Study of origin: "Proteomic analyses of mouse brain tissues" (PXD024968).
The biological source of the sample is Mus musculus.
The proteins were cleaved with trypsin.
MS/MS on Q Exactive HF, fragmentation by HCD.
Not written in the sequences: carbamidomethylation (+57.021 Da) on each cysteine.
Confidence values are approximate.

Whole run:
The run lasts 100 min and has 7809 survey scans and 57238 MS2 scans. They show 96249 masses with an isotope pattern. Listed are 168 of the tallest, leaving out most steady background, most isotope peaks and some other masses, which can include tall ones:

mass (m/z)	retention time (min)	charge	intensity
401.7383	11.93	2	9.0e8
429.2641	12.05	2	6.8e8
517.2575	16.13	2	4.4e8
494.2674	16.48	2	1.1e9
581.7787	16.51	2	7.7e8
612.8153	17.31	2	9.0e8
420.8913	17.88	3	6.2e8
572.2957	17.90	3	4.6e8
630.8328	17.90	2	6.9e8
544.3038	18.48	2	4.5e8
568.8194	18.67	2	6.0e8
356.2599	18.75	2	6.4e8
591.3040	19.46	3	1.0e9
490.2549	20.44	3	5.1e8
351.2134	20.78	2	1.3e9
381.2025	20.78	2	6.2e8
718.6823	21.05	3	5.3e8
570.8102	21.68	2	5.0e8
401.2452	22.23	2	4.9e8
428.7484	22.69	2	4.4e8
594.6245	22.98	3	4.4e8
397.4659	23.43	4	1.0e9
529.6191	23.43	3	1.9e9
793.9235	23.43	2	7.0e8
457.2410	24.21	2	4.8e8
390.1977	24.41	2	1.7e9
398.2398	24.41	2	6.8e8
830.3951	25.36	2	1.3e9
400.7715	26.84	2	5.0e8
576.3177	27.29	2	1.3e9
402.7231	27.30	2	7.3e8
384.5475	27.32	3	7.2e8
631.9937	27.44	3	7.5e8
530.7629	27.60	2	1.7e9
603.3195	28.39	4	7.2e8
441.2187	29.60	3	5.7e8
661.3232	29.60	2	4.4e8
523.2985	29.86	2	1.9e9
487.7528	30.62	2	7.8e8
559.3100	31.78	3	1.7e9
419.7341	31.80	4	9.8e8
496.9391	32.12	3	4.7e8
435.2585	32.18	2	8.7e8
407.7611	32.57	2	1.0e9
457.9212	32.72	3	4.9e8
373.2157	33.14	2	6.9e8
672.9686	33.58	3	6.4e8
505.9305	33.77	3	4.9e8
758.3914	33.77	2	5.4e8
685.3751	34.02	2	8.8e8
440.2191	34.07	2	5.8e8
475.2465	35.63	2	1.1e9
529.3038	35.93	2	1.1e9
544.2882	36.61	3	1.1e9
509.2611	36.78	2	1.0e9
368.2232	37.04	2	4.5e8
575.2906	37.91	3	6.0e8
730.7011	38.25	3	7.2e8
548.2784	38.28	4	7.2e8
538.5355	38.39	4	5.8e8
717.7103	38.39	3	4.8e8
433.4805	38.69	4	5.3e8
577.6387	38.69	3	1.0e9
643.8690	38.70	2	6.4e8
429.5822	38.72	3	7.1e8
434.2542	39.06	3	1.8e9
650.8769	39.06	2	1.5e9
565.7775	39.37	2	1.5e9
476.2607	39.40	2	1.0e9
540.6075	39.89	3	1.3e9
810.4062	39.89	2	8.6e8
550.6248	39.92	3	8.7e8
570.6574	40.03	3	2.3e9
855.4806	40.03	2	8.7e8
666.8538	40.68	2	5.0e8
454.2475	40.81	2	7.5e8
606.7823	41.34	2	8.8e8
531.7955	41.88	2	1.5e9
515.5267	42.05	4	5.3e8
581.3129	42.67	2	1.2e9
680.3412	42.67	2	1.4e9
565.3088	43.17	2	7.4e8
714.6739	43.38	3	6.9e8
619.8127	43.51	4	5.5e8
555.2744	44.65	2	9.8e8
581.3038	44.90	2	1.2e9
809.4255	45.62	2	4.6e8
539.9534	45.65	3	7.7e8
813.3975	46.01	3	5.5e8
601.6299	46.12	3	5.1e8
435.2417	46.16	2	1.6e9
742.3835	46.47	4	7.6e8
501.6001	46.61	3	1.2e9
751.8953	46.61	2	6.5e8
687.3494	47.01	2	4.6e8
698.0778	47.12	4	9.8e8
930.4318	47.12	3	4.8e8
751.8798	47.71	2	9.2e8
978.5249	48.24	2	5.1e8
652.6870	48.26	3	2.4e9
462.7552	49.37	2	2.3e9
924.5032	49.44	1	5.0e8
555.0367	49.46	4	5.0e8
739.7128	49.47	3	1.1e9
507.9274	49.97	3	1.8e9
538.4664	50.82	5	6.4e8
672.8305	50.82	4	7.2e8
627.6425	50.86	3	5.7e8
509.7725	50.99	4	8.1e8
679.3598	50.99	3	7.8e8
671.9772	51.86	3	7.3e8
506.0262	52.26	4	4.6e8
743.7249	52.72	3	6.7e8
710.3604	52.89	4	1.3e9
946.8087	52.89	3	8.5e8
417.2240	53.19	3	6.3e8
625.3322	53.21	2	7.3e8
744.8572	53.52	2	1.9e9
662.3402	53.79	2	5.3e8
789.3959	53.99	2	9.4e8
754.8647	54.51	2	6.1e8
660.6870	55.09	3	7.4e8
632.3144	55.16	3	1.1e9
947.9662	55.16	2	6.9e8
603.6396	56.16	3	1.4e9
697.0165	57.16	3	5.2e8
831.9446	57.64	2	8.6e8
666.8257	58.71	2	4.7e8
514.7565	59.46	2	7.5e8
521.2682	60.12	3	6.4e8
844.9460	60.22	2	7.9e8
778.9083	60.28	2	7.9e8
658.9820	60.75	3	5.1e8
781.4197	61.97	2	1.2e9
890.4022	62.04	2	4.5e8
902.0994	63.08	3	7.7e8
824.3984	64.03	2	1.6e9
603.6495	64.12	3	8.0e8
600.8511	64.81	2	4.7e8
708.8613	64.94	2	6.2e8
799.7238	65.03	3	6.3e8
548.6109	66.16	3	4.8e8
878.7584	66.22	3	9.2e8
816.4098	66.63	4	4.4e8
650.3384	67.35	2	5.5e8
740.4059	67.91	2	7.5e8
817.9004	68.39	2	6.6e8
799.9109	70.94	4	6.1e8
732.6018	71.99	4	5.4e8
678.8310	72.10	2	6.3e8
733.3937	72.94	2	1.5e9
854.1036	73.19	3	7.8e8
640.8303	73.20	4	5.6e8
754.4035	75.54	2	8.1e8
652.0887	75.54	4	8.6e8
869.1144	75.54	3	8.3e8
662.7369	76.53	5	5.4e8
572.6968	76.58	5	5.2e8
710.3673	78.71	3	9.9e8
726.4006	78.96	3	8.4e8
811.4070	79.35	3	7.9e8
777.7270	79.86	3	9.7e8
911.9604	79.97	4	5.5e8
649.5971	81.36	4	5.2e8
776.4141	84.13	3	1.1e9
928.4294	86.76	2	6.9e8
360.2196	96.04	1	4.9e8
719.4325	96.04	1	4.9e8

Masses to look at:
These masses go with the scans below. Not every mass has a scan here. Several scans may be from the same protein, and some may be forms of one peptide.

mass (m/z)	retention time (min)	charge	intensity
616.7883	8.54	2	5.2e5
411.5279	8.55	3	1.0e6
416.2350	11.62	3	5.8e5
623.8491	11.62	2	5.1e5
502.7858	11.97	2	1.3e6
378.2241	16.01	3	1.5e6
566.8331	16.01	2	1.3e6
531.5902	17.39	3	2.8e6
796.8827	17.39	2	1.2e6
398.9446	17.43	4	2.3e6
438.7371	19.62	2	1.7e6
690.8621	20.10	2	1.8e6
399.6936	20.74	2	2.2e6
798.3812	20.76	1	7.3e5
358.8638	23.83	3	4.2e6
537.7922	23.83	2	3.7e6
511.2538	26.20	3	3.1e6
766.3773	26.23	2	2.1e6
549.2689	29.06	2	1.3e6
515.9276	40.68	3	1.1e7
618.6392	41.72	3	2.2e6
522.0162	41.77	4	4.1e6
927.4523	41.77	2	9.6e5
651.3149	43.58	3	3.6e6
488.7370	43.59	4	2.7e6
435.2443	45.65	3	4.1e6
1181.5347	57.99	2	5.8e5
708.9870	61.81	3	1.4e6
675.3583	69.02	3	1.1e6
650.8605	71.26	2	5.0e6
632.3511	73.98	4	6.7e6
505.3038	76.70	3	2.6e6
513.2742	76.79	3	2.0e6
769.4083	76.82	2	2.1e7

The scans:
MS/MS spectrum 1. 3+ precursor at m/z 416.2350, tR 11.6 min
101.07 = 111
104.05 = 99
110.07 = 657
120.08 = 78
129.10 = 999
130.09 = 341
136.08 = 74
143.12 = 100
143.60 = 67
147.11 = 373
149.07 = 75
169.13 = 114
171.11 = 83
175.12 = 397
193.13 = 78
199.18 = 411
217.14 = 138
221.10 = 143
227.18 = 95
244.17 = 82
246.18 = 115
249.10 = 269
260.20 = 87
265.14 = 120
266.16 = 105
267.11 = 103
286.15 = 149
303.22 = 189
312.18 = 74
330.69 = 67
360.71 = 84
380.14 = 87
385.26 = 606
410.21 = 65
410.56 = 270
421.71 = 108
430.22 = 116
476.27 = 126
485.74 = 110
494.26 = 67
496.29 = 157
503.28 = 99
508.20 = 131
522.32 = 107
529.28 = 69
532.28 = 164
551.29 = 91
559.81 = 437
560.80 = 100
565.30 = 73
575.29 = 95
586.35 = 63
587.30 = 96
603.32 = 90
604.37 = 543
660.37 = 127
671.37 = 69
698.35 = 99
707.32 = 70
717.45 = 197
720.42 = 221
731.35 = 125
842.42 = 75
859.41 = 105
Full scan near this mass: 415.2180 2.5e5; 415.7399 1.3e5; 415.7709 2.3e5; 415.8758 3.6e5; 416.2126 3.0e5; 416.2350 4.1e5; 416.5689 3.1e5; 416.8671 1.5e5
Marked peaks:
- 147.11: y1
- 260.20: y2
- 503.28: y4
- 671.37: y6
- 430.22: b7 2+
- 494.26: b8 2+
- 129.10: y1-H2O
- 130.09: y1-NH3
- 551.29: y9-NH3 2+
- 842.42: b7-NH3
- 421.71: b7-NH3 2+
- 485.74: b8-NH3 2+
- 410.56: precursor-NH3 3+
- 101.07: imm. Q
- 136.08: imm. Y
What it could be:
1) KYRQPADQLK (99%)

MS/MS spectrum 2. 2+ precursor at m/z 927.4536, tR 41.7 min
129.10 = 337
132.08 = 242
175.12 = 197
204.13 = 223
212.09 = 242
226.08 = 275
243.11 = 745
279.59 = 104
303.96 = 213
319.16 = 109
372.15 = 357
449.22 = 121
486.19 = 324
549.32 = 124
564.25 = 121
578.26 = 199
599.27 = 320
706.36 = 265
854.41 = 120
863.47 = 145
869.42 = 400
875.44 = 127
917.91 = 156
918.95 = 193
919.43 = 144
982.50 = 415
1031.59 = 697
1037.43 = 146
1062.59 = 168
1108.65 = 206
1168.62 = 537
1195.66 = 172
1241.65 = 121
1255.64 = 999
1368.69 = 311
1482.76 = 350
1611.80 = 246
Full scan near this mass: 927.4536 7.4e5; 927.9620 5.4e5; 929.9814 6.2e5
Marked peaks:
- 204.13: y2
- 449.22: y4
- 578.26: y5
- 706.36: y6
- 869.42: y7
- 982.50: y8
- 1255.64: y11
- 1482.76: y13
- 1611.80: y14
- 243.11: b2
- 372.15: b3
- 486.19: b4
- 599.27: b5
- 854.41: b15 2+
- 129.10: y1-H2O
- 226.08: b2-NH3
- 918.95: precursor-NH3 2+
What it could be:
1) NQENISSVLYKENMGK (50%)
2) NQENLSSVLYKENMGK (50%)
I/L variants: identical fragment masses.

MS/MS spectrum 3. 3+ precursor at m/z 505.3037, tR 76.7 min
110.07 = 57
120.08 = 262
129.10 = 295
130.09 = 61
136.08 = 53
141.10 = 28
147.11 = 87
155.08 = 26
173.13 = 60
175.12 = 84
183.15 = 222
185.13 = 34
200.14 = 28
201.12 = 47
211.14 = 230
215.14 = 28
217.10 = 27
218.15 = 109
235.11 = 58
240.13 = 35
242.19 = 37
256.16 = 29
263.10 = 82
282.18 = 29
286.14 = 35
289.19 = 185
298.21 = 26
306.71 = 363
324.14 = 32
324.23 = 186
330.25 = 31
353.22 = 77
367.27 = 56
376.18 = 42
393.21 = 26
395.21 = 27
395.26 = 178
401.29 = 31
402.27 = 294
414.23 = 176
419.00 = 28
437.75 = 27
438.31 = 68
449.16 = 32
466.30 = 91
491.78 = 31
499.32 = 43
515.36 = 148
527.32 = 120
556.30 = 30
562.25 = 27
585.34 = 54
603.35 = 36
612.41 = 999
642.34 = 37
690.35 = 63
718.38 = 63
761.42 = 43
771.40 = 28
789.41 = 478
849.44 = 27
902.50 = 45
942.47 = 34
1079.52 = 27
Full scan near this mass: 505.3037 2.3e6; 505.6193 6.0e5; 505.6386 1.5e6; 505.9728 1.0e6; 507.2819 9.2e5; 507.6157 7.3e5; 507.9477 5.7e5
Marked peaks:
- 147.11: y1
- 218.15: y2
- 289.19: y3
- 402.27: y4
- 515.36: y5
- 612.41: y6
- 306.71: y6 2+
- 263.10: b2
- 376.18: b3
- 603.35: b5
- 718.38: b6
- 789.41: b7
- 395.21: b7 2+
- 902.50: b8
- 129.10: y1-H2O
- 130.09: y1-NH3
- 200.14: y2-H2O
- 201.12: y2-NH3
- 585.34: b5-H2O
- 771.40: b7-H2O
- 235.11: a2
- 761.42: a7
- 183.15: internal IP-CO
- 185.13: internal AI
- 211.14: internal IP
- 242.19: internal IK
- 256.16: internal LAA
- 282.18: internal AIP
- 286.14: internal VDA
- 298.21: internal LLA
- 324.23: internal IPL
- 395.26: internal AIPL
- 414.23: internal KVDA
- 466.30: internal PLLAA
- 120.08: imm. F
What it could be:
1) FDIKVDAIPLLAAK (99%)

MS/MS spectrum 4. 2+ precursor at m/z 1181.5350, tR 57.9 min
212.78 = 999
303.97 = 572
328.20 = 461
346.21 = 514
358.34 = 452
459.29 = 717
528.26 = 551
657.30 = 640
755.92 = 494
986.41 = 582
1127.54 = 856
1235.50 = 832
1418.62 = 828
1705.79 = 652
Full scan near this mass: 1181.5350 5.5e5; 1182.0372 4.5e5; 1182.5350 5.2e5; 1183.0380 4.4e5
Marked peaks:
- 346.21: y3
- 459.29: y4
- 1418.62: y12
- 1705.79: y14
- 528.26: b4
- 657.30: b5
- 1235.50: b9
What it could be:
1) NYLHEWTCMPDQNDVIQAK (90%)

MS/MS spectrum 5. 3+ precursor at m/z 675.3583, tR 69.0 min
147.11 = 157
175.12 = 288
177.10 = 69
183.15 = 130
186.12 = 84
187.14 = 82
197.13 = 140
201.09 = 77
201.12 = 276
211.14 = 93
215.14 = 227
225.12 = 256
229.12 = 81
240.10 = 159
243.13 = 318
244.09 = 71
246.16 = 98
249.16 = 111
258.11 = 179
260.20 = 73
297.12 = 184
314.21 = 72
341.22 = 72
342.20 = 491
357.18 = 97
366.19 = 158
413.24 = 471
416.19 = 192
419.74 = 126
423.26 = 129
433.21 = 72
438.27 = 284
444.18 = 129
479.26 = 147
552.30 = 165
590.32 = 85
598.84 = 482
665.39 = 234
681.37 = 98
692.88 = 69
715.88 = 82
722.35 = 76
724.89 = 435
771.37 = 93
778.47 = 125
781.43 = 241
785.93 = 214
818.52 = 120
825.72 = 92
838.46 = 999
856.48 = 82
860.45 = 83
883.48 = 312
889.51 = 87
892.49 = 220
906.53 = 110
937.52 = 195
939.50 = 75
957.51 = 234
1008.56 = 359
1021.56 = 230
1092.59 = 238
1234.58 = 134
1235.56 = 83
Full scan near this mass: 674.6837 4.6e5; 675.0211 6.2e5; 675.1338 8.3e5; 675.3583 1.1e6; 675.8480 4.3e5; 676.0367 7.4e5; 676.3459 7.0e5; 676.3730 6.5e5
Marked peaks:
- 175.12: y1
- 681.37: y11 2+
- 724.89: y12 2+
- 781.43: y13 2+
- 883.48: y15 2+
- 258.11: b2
- 240.10: b2-H2O
- 297.12: b3-H2O
- 444.18: b4-H2O
What it could be:
1) EQGFLSYWRGNLANVIR selected as M+1 (90%)

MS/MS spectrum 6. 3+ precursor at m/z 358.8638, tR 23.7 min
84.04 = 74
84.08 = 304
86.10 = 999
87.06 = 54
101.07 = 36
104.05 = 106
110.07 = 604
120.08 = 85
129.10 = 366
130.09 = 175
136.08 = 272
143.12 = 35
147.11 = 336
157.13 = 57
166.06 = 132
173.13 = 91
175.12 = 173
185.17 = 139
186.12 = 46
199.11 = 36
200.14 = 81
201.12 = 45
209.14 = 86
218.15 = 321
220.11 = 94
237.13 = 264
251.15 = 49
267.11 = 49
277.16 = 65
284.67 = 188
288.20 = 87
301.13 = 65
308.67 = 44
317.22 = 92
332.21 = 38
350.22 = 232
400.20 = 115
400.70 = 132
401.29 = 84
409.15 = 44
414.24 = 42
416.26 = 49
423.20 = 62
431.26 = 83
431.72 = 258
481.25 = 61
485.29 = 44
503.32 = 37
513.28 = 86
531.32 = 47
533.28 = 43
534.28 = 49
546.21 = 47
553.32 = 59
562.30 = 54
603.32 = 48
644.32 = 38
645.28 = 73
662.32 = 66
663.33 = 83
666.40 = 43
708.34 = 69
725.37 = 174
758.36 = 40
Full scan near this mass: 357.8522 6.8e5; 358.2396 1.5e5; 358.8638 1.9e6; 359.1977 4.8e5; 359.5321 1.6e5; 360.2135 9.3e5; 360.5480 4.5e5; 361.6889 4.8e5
Marked peaks:
- 147.11: y1
- 218.15: y2
- 317.22: y3
- 431.26: y4
- 562.30: y5
- 725.37: y6
- 431.72: y7 2+
- 481.25: y8 2+
- 350.22: b3
- 513.28: b4
- 644.32: b5
- 758.36: b6
- 129.10: y1-H2O
- 130.09: y1-NH3
- 200.14: y2-H2O
- 201.12: y2-NH3
- 414.24: y4-NH3
- 708.34: y6-NH3
- 423.20: y7-NH3 2+
- 332.21: b3-H2O
- 185.17: a2
- 485.29: a4
- 209.14: internal VH-CO
- 237.13: internal VH
- 301.13: internal HY
- 400.20: internal VHY
- 409.15: internal YMN
- 546.21: internal HYMN
- 84.08: imm. K-NH3
- 86.10: imm. L/I
- 87.06: imm. N
- 104.05: imm. M
- 110.07: imm. H
- 136.08: imm. Y
What it could be:
1) LVHYMNVAK (99%)

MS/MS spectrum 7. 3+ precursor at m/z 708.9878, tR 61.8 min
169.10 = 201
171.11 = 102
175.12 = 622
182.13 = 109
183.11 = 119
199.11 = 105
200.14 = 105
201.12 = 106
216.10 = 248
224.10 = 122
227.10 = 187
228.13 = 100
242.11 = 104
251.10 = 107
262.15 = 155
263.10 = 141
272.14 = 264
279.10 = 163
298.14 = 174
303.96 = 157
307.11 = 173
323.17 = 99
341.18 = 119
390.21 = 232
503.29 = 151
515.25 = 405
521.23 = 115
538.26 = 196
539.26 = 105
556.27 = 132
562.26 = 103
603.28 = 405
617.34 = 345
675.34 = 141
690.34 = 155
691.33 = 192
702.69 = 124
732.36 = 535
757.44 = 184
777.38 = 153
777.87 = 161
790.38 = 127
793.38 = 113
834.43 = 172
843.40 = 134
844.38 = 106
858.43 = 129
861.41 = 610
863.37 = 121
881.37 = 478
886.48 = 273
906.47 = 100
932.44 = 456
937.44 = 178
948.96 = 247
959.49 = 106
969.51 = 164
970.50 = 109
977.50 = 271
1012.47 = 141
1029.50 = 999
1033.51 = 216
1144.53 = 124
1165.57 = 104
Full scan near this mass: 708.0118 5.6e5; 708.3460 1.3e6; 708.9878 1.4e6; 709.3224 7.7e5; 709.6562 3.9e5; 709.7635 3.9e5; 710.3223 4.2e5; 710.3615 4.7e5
Marked peaks:
- 175.12: y1
- 262.15: y2
- 390.21: y3
- 503.29: y4
- 617.34: y5
- 732.36: y6
- 861.41: y7
- 932.44: y8
- 1029.50: y9
- 515.25: y9 2+
- 1144.53: y10
- 216.10: b2
- 556.27: b6
- 843.40: y7-H2O
- 844.38: y7-NH3
- 538.26: b6-H2O
- 169.10: internal PA
- 200.14: internal NI-CO
- 224.10: internal PGS-H2O
- 228.13: internal NI
- 242.11: internal PGS
- 251.10: internal DY-CO
- 263.10: internal FD
- 279.10: internal DY
- 298.14: internal PAE
- 341.18: internal PGSV
- 603.28: internal PGSVFD
What it could be:
1) TNPGSVFDYDPAEDNIQSR (99%)

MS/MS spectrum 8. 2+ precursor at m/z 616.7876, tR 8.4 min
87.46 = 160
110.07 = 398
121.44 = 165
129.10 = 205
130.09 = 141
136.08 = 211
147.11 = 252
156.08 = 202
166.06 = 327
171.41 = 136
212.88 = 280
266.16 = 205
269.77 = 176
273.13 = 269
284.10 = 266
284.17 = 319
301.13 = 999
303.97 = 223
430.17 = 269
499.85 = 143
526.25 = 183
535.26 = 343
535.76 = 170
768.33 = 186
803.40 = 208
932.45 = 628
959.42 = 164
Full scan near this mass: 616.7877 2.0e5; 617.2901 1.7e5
Marked peaks:
- 147.11: y1
- 284.17: y2
- 803.40: y6
- 932.45: y7
- 535.26: y8 2+
- 301.13: b2
- 430.17: b3
- 129.10: y1-H2O
- 130.09: y1-NH3
- 266.16: y2-H2O
- 526.25: y8-H2O 2+
- 273.13: a2
- 110.07: imm. H
- 136.08: imm. Y
What it could be:
1) YHEDFEKHK (99%)

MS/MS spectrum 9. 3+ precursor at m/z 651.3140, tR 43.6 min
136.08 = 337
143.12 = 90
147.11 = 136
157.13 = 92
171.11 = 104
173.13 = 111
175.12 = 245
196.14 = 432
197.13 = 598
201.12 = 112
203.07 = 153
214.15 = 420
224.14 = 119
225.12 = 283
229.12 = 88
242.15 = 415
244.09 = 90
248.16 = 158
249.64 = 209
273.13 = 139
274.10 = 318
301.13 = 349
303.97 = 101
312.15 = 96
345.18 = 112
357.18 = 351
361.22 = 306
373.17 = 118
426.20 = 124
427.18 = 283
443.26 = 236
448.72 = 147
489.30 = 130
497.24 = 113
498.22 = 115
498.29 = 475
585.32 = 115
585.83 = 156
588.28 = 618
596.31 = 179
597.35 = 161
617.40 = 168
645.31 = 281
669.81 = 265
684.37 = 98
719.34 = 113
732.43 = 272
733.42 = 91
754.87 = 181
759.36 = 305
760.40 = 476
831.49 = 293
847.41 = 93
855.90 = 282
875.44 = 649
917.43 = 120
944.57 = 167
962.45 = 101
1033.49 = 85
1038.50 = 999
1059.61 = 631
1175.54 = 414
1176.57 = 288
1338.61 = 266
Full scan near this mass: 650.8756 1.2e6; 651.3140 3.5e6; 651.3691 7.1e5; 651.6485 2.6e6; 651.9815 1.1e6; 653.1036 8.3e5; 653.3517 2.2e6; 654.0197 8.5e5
Marked peaks:
- 175.12: y1
- 361.22: y3
- 249.64: y4 2+
- 760.40: y6
- 875.44: y7
- 1038.50: y8
- 1175.54: y9
- 588.28: y9 2+
- 1338.61: y10
- 669.81: y10 2+
- 719.34: y11 2+
- 754.87: y12 2+
- 855.90: y14 2+
- 242.15: b2
- 224.14: b2-H2O
- 225.12: b2-NH3
- 312.15: b3-NH3
- 426.20: b4-H2O
- 427.18: b4-NH3
- 497.24: b5-H2O
- 498.22: b5-NH3
- 596.31: b6-H2O
- 759.36: b7-H2O
- 448.72: b8-H2O 2+
- 214.15: a2
- 645.31: precursor-H2O 3+
- 143.12: internal AV-CO
- 171.11: internal AV
- 173.13: internal LS-CO
- 201.12: internal LS
- 203.07: internal SD
- 273.13: internal YH-CO
- 274.10: internal SDA
- 301.13: internal YH
- 373.17: internal SDAV
- 136.08: imm. Y
What it could be:
1) QLSDAVYHYDYVHSVR (99%)
Likely co-fragmented peptide: LQDLVDKLQTK (2+, m/z 650.88): y1 147.11, y2 248.16, b3 357.18, y4 489.30, y5 617.40, y6 732.43, y7 831.49, y8 944.57, y9 1059.61

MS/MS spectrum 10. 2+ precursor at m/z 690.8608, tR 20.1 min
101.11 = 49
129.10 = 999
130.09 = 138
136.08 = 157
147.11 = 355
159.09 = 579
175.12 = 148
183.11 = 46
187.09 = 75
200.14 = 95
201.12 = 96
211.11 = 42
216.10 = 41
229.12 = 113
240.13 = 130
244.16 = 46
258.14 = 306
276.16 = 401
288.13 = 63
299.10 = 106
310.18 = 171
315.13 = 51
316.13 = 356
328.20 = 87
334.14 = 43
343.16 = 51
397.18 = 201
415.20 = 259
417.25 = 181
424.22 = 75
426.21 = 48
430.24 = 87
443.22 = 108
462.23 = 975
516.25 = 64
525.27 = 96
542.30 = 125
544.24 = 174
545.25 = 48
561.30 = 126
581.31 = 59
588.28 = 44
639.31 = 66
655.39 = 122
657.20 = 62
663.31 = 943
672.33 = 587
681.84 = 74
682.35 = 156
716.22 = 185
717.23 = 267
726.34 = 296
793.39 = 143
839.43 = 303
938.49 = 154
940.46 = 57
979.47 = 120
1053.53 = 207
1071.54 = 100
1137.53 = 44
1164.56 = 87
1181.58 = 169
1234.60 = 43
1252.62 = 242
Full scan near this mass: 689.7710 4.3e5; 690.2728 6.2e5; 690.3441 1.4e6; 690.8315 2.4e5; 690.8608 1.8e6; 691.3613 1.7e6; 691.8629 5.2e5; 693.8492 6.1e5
Marked peaks:
- 147.11: y1
- 310.18: y2
- 424.22: y3
- 525.27: y4
- 639.31: y5
- 726.34: y6
- 839.43: y7
- 938.49: y8
- 1053.53: y9
- 1181.58: y10
- 1252.62: y11
- 200.14: b2
- 328.20: b3
- 443.22: b4
- 542.30: b5
- 1071.54: b10
- 1234.60: b11
- 129.10: y1-H2O
- 130.09: y1-NH3
- 1164.56: y10-NH3
- 183.11: b2-NH3
- 940.46: b9-NH3
- 101.11: a1
- 682.35: precursor-NH3 2+
- 315.13: internal AQD
- 343.16: internal QDV
- 136.08: imm. Y
What it could be:
1) KAQDVISNTNYK (99%)

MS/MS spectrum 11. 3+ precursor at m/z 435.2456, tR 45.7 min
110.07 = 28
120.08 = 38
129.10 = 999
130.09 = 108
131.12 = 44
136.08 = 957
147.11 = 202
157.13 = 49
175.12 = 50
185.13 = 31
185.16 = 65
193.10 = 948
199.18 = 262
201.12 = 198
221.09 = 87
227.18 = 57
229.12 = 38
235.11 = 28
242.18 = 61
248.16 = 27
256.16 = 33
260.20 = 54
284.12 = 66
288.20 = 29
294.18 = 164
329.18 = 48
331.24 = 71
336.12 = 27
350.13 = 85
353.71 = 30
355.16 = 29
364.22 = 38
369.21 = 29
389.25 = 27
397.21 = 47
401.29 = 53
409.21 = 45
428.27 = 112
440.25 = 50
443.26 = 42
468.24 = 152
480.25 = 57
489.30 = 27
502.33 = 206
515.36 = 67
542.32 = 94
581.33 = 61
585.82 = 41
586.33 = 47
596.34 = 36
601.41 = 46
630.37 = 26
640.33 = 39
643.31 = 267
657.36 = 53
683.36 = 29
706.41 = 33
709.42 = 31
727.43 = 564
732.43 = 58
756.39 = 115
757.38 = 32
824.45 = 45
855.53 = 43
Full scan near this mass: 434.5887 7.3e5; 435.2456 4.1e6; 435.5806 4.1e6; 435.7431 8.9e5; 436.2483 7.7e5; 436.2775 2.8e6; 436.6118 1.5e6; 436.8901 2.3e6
Marked peaks:
- 147.11: y1
- 260.20: y2
- 515.36: y5
- 630.37: y6
- 727.43: y7
- 364.22: y7 2+
- 855.53: y8
- 428.27: y8 2+
- 542.32: y10 2+
- 221.09: b2
- 336.12: b3
- 129.10: y1-H2O
- 130.09: y1-NH3
- 242.18: y2-H2O
- 193.10: a2
- 157.13: internal AI-CO
- 185.13: internal AI
- 201.12: internal DL-CO
- 229.12: internal DL
- 256.16: internal AIA
- 284.12: internal PDA
- 397.21: internal PDAI
- 468.24: internal PDAIA
- 581.33: internal PDAIAI
- 136.08: imm. Y
What it could be:
1) GYDLKPDAIAIK (99%)
Likely co-fragmented peptide: ILYADFK (2+, m/z 435.24): b2 227.18, y2 294.18, y3 409.21, y4 480.25, y5 643.31, y6 756.39

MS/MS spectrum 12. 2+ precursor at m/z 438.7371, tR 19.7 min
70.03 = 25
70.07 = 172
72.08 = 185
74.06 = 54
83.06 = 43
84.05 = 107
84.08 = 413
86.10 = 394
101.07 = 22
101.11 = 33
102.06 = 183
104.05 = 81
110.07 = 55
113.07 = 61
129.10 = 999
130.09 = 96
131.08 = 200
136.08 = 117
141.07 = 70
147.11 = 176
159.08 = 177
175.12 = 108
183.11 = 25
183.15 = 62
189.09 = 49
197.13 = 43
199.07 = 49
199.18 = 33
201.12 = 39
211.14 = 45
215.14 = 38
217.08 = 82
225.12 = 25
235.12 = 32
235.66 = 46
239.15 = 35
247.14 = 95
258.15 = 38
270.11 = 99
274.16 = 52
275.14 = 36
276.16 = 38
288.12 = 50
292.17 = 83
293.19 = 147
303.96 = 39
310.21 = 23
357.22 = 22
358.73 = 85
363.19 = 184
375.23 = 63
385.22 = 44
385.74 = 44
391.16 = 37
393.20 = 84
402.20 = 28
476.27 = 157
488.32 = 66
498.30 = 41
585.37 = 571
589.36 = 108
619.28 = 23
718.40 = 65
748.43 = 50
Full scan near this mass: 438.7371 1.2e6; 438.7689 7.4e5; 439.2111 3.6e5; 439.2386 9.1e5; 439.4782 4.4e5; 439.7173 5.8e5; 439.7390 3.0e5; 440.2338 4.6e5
Marked peaks:
- 147.11: y1
- 276.16: y2
- 363.19: y3
- 476.27: y4
- 589.36: y5
- 718.40: y6
- 159.08: b2
- 288.12: b3
- 129.10: y1-H2O
- 130.09: y1-NH3
- 258.15: y2-H2O
- 141.07: b2-H2O
- 270.11: b3-H2O
- 131.08: a2
- 84.05: imm. E-H2O
- 84.08: imm. K-NH3
- 86.10: imm. L/I
- 101.11: imm. K
- 102.06: imm. E
What it could be:
1) ASEIISEK (99%)
Likely co-fragmented peptide: KYPLVTR (2+, m/z 438.77): y1 175.12, b2 292.17, y3 375.23, y4 488.32, y5 585.37, y6 748.43

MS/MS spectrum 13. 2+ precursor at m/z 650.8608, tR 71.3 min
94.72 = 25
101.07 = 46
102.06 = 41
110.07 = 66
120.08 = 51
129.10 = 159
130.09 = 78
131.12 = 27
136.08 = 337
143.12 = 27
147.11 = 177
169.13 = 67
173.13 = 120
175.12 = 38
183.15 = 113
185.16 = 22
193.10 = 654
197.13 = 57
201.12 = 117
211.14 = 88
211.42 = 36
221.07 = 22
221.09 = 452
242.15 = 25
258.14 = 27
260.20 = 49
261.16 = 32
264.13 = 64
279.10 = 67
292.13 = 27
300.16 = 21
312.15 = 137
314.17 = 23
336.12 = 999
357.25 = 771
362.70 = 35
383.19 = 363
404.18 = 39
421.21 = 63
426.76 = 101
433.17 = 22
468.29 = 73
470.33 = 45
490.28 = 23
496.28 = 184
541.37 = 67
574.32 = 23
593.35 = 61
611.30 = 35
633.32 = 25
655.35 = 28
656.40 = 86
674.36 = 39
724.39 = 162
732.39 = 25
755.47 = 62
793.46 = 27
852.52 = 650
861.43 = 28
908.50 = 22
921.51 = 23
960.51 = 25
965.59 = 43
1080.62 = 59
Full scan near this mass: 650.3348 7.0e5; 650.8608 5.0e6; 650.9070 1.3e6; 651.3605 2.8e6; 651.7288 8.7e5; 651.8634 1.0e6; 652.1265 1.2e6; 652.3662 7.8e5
Marked peaks:
- 147.11: y1
- 260.20: y2
- 357.25: y3
- 470.33: y4
- 541.37: y5
- 656.40: y6
- 755.47: y7
- 852.52: y8
- 426.76: y8 2+
- 965.59: y9
- 221.09: b2
- 336.12: b3
- 129.10: y1-H2O
- 130.09: y1-NH3
- 193.10: a2
- 169.13: internal PV-CO
- 183.15: internal LP-CO
- 197.13: internal PV
- 211.14: internal LP
- 279.10: internal YD
- 300.16: internal DAI
- 312.15: internal PVD
- 383.19: internal PVDA
- 496.28: internal PVDAI
- 136.08: imm. Y
What it could be:
1) GYDLPVDAIPIK (99%)

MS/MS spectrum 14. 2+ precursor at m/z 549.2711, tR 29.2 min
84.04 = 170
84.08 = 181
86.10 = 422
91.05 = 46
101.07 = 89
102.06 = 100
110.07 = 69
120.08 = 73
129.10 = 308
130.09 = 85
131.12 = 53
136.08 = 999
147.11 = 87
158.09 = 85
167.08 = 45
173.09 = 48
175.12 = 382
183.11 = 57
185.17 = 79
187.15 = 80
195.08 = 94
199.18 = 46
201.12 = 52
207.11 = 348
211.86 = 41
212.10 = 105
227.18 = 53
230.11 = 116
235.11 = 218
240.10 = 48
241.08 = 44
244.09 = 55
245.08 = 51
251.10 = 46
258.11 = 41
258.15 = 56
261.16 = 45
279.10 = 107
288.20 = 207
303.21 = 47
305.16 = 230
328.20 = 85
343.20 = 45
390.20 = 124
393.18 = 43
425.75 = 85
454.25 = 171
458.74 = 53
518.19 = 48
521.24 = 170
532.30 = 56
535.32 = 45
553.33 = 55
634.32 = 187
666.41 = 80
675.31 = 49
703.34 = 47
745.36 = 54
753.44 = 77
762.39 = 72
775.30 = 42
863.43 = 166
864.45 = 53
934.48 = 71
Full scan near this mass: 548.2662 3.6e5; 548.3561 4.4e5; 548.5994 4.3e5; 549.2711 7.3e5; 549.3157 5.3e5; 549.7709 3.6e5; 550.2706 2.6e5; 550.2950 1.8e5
Marked peaks:
- 147.11: y1
- 390.20: y3
- 521.24: y4
- 634.32: y5
- 762.39: y6
- 863.43: y7
- 934.48: y8
- 235.11: b2
- 129.10: y1-H2O
- 130.09: y1-NH3
- 258.15: y2-H2O
- 745.36: y6-NH3
- 458.74: y8-H2O 2+
- 207.11: a2
- 173.09: internal AT
- 212.10: internal TQ-H2O
- 230.11: internal TQ
- 244.09: internal NE
- 343.20: internal TQL
- 84.04: imm. E-H2O
- 84.08: imm. K-NH3
- 86.10: imm. L/I
- 101.07: imm. Q
- 102.06: imm. E
- 136.08: imm. Y
What it could be:
1) YATQLMNEK (99%)

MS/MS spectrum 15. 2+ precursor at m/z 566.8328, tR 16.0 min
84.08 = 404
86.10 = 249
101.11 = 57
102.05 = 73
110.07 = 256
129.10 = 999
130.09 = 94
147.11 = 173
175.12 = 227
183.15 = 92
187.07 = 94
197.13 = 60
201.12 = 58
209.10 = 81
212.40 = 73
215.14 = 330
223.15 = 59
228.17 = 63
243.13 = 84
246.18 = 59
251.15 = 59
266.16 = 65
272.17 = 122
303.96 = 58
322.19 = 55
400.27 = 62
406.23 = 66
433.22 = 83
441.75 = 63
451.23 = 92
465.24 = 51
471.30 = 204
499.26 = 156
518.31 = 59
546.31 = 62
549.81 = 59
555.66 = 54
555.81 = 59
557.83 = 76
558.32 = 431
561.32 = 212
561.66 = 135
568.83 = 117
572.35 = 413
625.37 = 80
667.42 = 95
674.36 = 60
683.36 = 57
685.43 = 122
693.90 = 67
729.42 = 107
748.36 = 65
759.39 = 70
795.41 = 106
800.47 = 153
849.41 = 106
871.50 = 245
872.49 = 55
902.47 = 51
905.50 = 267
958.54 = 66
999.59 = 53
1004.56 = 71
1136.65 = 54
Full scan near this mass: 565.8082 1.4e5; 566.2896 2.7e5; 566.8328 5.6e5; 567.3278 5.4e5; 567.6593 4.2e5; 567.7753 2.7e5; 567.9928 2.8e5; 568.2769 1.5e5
Marked peaks:
- 147.11: y1
- 246.18: y2
- 905.50: y8
- 1004.56: y9
- 228.17: b2
- 759.39: b7
- 129.10: y1-H2O
- 130.09: y1-NH3
- 101.11: a1
- 557.83: precursor-H2O 2+
- 558.32: precursor-NH3 2+
- 84.08: imm. K-NH3
- 86.10: imm. L/I
What it could be:
1) KVTDDISKVK (99%)
Likely co-fragmented peptide: ELAHIHKADITAKPR (3+, m/z 567.33): y1 175.12, b2 243.13, y2 272.17, y3 400.27, b4 451.23, y4 471.30, y5 572.35, y6 685.43, y8 871.50, y9 999.59, y10 1136.65

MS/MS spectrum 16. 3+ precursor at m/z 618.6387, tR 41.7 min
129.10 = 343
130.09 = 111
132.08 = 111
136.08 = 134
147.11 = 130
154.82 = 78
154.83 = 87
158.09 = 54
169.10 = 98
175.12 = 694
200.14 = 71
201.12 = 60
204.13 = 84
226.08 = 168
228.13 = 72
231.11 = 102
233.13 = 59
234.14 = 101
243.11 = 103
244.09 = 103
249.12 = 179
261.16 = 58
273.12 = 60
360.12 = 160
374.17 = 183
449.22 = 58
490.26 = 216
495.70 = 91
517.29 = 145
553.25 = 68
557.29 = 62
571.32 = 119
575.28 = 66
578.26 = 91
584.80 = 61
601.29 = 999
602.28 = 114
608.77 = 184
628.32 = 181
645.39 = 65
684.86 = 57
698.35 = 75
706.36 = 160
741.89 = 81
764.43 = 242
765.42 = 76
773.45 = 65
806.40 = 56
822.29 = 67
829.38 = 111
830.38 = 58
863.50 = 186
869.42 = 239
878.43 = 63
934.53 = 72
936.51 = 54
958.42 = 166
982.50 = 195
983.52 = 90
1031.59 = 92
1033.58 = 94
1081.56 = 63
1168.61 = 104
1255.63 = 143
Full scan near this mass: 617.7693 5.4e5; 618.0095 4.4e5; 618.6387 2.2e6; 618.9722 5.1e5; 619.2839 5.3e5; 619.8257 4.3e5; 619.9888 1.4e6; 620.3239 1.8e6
Marked peaks:
- 147.11: y1
- 204.13: y2
- 449.22: y4
- 578.26: y5
- 706.36: y6
- 869.42: y7
- 982.50: y8
- 1081.56: y9
- 1168.61: y10
- 584.80: y10 2+
- 1255.63: y11
- 628.32: y11 2+
- 684.86: y12 2+
- 741.89: y13 2+
- 806.40: y14 2+
- 243.11: b2
- 129.10: y1-H2O
- 130.09: y1-NH3
- 226.08: b2-NH3
- 136.08: imm. Y
What it could be:
1) NQENISSVLYKENMGK (50%)
2) NQENLSSVLYKENMGK (50%)
I/L variants: identical fragment masses.

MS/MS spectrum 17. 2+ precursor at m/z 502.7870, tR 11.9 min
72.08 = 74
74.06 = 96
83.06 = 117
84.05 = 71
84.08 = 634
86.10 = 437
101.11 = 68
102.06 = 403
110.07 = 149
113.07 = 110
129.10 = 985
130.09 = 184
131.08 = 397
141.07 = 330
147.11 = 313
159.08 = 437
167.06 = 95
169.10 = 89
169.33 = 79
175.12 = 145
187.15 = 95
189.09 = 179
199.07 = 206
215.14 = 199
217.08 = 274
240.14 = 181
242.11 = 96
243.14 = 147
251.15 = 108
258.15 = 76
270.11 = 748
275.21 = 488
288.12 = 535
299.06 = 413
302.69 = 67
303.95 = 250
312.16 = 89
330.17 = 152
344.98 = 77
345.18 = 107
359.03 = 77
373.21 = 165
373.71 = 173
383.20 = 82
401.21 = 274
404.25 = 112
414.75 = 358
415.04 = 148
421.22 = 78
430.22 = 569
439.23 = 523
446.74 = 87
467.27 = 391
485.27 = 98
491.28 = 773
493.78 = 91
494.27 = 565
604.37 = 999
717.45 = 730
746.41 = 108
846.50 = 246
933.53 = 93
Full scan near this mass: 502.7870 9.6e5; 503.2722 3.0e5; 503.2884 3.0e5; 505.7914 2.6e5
Against scan 12, this peptide measures about 128.10 Da heavier. Recurring here: scan 12's b2, b3 and y1. Shifted by that mass: that scan's y2 to 404.25 (y3 here), y3 to 491.28 (y4 here), y4 to 604.37 (y5 here), y5 to 717.45 (y6 here), y6 to 846.50 (y7 here).
Marked peaks:
- 147.11: y1
- 275.21: y2
- 404.25: y3
- 491.28: y4
- 604.37: y5
- 302.69: y5 2+
- 717.45: y6
- 846.50: y7
- 933.53: y8
- 467.27: y8 2+
- 159.08: b2
- 288.12: b3
- 401.21: b4
- 129.10: y1-H2O
- 130.09: y1-NH3
- 414.75: y7-H2O 2+
- 141.07: b2-H2O
- 270.11: b3-H2O
- 383.20: b4-H2O
- 421.22: b8-NH3 2+
- 131.08: a2
- 373.21: a4
- 493.78: precursor-H2O 2+
- 494.27: precursor-NH3 2+
- 189.09: internal SE-CO
- 199.07: internal SE-H2O
- 215.14: internal EI-CO
- 217.08: internal SE
- 240.14: internal EK-H2O
- 243.14: internal EI
- 258.15: internal EK
- 312.16: internal SEI-H2O
- 330.17: internal SEI
- 345.18: internal SEK
- 84.05: imm. E-H2O
- 84.08: imm. K-NH3
- 86.10: imm. L/I
- 101.11: imm. K
- 102.06: imm. E
What it could be:
1) ASEIISEKK (99%)

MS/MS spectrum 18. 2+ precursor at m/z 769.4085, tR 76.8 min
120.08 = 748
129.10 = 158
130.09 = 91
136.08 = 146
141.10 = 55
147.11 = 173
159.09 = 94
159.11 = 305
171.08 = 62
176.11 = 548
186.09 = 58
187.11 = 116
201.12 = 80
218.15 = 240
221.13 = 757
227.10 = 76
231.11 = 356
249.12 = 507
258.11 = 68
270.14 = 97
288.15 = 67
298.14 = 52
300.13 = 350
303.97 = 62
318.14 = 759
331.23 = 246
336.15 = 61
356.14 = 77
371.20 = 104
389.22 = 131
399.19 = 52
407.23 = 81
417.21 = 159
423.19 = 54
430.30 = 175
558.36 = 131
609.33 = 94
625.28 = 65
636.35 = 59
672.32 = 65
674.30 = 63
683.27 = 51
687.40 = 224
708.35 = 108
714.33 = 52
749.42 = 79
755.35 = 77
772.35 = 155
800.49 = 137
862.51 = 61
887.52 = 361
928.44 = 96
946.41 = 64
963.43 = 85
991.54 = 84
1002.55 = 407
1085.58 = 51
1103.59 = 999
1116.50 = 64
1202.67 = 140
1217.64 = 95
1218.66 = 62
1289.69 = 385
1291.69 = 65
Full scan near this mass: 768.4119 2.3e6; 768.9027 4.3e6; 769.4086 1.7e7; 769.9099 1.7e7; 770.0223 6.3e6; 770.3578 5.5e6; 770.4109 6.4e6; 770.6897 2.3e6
Marked peaks:
- 147.11: y1
- 218.15: y2
- 331.23: y3
- 430.30: y4
- 558.36: y5
- 687.40: y6
- 800.49: y7
- 887.52: y8
- 1002.55: y9
- 1103.59: y10
- 1202.67: y11
- 1289.69: y12
- 249.12: b2
- 336.15: b3
- 129.10: y1-H2O
- 130.09: y1-NH3
- 201.12: y2-NH3
- 1085.58: y10-H2O
- 636.35: y12-H2O 2+
- 231.11: b2-H2O
- 318.14: b3-H2O
- 417.21: b4-H2O
- 221.13: a2
- 159.11: internal SV-CO
- 187.11: internal SV
- 258.11: internal EQ
- 270.14: internal TSV-H2O
- 288.15: internal TSV
- 371.20: internal LEQ
- 120.08: imm. F
What it could be:
1) FTSVTDSLEQVLAK (99%)
Likely co-fragmented peptide: WGEAGAEYVVESTGVFTTM[Oxidation]EK (3+, m/z 769.69): y3 423.19, y5 625.28, y6 772.35, y8 928.44, b9 963.43

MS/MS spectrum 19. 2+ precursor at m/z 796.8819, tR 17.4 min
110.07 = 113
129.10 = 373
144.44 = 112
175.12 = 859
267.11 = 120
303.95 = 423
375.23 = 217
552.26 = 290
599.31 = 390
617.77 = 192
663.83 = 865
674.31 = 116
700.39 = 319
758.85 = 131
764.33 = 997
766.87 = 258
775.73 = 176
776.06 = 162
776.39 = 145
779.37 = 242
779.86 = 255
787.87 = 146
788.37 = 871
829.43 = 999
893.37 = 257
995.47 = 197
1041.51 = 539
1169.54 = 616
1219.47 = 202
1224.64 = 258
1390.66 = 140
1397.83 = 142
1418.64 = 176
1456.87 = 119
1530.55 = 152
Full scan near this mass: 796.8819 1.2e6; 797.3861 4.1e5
Marked peaks:
- 175.12: y1
- 700.39: y6
- 829.43: y7
- 1041.51: y9
- 599.31: y10 2+
- 663.83: y11 2+
- 267.11: b2
- 552.26: b4
- 764.33: b6
- 893.37: b7
- 617.77: b10 2+
- 674.31: b11 2+
- 1418.64: b12
- 787.87: precursor-H2O 2+
- 788.37: precursor-NH3 2+
- 110.07: imm. H
What it could be:
1) HEERPDEHGFIAR (99%)

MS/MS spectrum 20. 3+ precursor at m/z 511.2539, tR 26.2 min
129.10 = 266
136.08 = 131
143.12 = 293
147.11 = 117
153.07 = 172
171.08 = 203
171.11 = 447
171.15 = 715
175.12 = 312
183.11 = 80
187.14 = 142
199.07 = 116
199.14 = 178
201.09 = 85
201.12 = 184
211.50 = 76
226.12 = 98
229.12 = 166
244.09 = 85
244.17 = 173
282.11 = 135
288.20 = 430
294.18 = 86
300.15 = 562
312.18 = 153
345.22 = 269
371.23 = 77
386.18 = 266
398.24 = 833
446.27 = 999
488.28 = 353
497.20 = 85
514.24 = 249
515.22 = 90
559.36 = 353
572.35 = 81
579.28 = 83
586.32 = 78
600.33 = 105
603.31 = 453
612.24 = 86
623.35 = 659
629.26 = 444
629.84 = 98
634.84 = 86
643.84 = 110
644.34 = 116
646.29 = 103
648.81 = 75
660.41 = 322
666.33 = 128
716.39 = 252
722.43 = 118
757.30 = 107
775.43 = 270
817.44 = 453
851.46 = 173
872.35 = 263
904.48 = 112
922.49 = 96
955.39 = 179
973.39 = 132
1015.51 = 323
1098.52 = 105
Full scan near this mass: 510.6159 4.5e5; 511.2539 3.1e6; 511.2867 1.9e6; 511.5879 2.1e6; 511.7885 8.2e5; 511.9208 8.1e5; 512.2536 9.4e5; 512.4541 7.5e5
Marked peaks:
- 175.12: y1
- 288.20: y2
- 345.22: y3
- 446.27: y4
- 559.36: y5
- 660.41: y6
- 775.43: y7
- 386.18: b3
- 514.24: b4
- 629.26: b5
- 872.35: b7
- 973.39: b8
- 497.20: b4-NH3
- 612.24: b5-NH3
- 955.39: b8-H2O
What it could be:
1) RNDQDQDTITGLR (99%)

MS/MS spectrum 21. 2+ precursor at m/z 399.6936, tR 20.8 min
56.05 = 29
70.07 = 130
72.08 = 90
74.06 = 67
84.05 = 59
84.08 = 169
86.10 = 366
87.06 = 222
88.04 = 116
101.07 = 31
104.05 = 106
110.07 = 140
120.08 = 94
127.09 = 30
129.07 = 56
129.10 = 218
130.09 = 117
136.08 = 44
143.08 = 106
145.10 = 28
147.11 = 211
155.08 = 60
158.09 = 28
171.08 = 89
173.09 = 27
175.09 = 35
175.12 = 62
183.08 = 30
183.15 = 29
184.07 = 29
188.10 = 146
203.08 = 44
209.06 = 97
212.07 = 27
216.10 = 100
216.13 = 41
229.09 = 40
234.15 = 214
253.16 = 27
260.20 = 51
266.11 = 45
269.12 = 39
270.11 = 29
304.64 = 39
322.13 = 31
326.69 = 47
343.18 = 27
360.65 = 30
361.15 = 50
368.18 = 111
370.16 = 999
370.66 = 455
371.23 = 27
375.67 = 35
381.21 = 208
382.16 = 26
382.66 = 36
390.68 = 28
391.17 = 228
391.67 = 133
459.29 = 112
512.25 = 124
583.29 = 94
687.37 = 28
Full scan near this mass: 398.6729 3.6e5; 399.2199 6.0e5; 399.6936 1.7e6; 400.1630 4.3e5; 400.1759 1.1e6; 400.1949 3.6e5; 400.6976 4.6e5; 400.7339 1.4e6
Marked peaks:
- 147.11: y1
- 234.15: y2
- 381.21: y3
- 512.25: y4
- 583.29: y5
- 216.10: b2
- 129.10: y1-H2O
- 130.09: y1-NH3
- 216.13: y2-H2O
- 269.12: b3-H2O
- 270.11: b3-NH3
- 87.06: a1
- 188.10: a2
- 74.06: imm. T
- 84.08: imm. K-NH3
- 104.05: imm. M
- 120.08: imm. F
What it could be:
1) NTAMFSK (99%)

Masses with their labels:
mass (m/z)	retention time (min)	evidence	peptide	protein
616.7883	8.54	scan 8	YHEDFEKHK	Neb
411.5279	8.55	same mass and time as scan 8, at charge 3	YHEDFEKHK	Neb
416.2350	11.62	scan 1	KYRQPADQLK	Neb
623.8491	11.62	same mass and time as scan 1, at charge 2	KYRQPADQLK	Neb
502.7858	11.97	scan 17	ASEIISEKK	Neb
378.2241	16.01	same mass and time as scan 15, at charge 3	KVTDDISKVK	Neb
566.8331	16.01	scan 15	KVTDDISKVK	Neb
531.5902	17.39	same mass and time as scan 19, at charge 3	HEERPDEHGFIAR	Hspb6
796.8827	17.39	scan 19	HEERPDEHGFIAR	Hspb6
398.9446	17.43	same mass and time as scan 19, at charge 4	HEERPDEHGFIAR	Hspb6
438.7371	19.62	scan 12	ASEIISEK	Neb
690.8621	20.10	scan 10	KAQDVISNTNYK	Neb
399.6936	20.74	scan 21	NTAMFSK	Neb
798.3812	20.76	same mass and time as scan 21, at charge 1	NTAMFSK	Neb
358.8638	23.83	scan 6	LVHYMNVAK	Neb
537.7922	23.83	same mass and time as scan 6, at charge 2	LVHYMNVAK	Neb
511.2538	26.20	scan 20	RNDQDQDTITGLR	Neb
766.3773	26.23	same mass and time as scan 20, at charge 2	RNDQDQDTITGLR	Neb
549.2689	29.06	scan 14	YATQLMNEK	Neb
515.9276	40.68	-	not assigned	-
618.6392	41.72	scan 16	NQENISSVLYKENMGK (I or L uncertain)	Neb
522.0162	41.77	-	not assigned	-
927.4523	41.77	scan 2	NQENISSVLYKENMGK (I or L uncertain)	Neb
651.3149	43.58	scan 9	QLSDAVYHYDYVHSVR	Neb
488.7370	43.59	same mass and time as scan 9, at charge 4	QLSDAVYHYDYVHSVR	Neb
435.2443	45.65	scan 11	GYDLKPDAIAIK	Neb
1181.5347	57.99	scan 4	NYLHEWTCMPDQNDVIQAK	Neb
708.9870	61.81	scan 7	TNPGSVFDYDPAEDNIQSR	Neb
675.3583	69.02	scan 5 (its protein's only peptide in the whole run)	EQGFLSYWRGNLANVIR selected as M+1	Slc25a31 (rests on one peptide)
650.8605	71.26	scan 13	GYDLPVDAIPIK	Neb
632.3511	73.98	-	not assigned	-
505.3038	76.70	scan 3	FDIKVDAIPLLAAK	Neb
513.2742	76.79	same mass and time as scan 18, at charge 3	FTSVTDSLEQVLAK	Neb
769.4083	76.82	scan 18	FTSVTDSLEQVLAK	Neb

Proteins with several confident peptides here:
- Scans 1, 2, 3, 4, 6, 7, 8, 9, 10, 11, 12, 13, 14, 15, 16, 17, 18, 20 and 21: 18 peptides of Nebulin (Neb, A0A571BF58). These scans cover residues 193-199, 568-581, 1106-1114, 1146-1157, 1790-1801, 2433-2441, 2521-2532, 2937-2950, 3899-3908, 4807-4825, 5632-5647, 6015-6024, 6120-6128, 7121-7136, 7290-7298, 7339-7351 and 7355-7373 of its 7523 residues.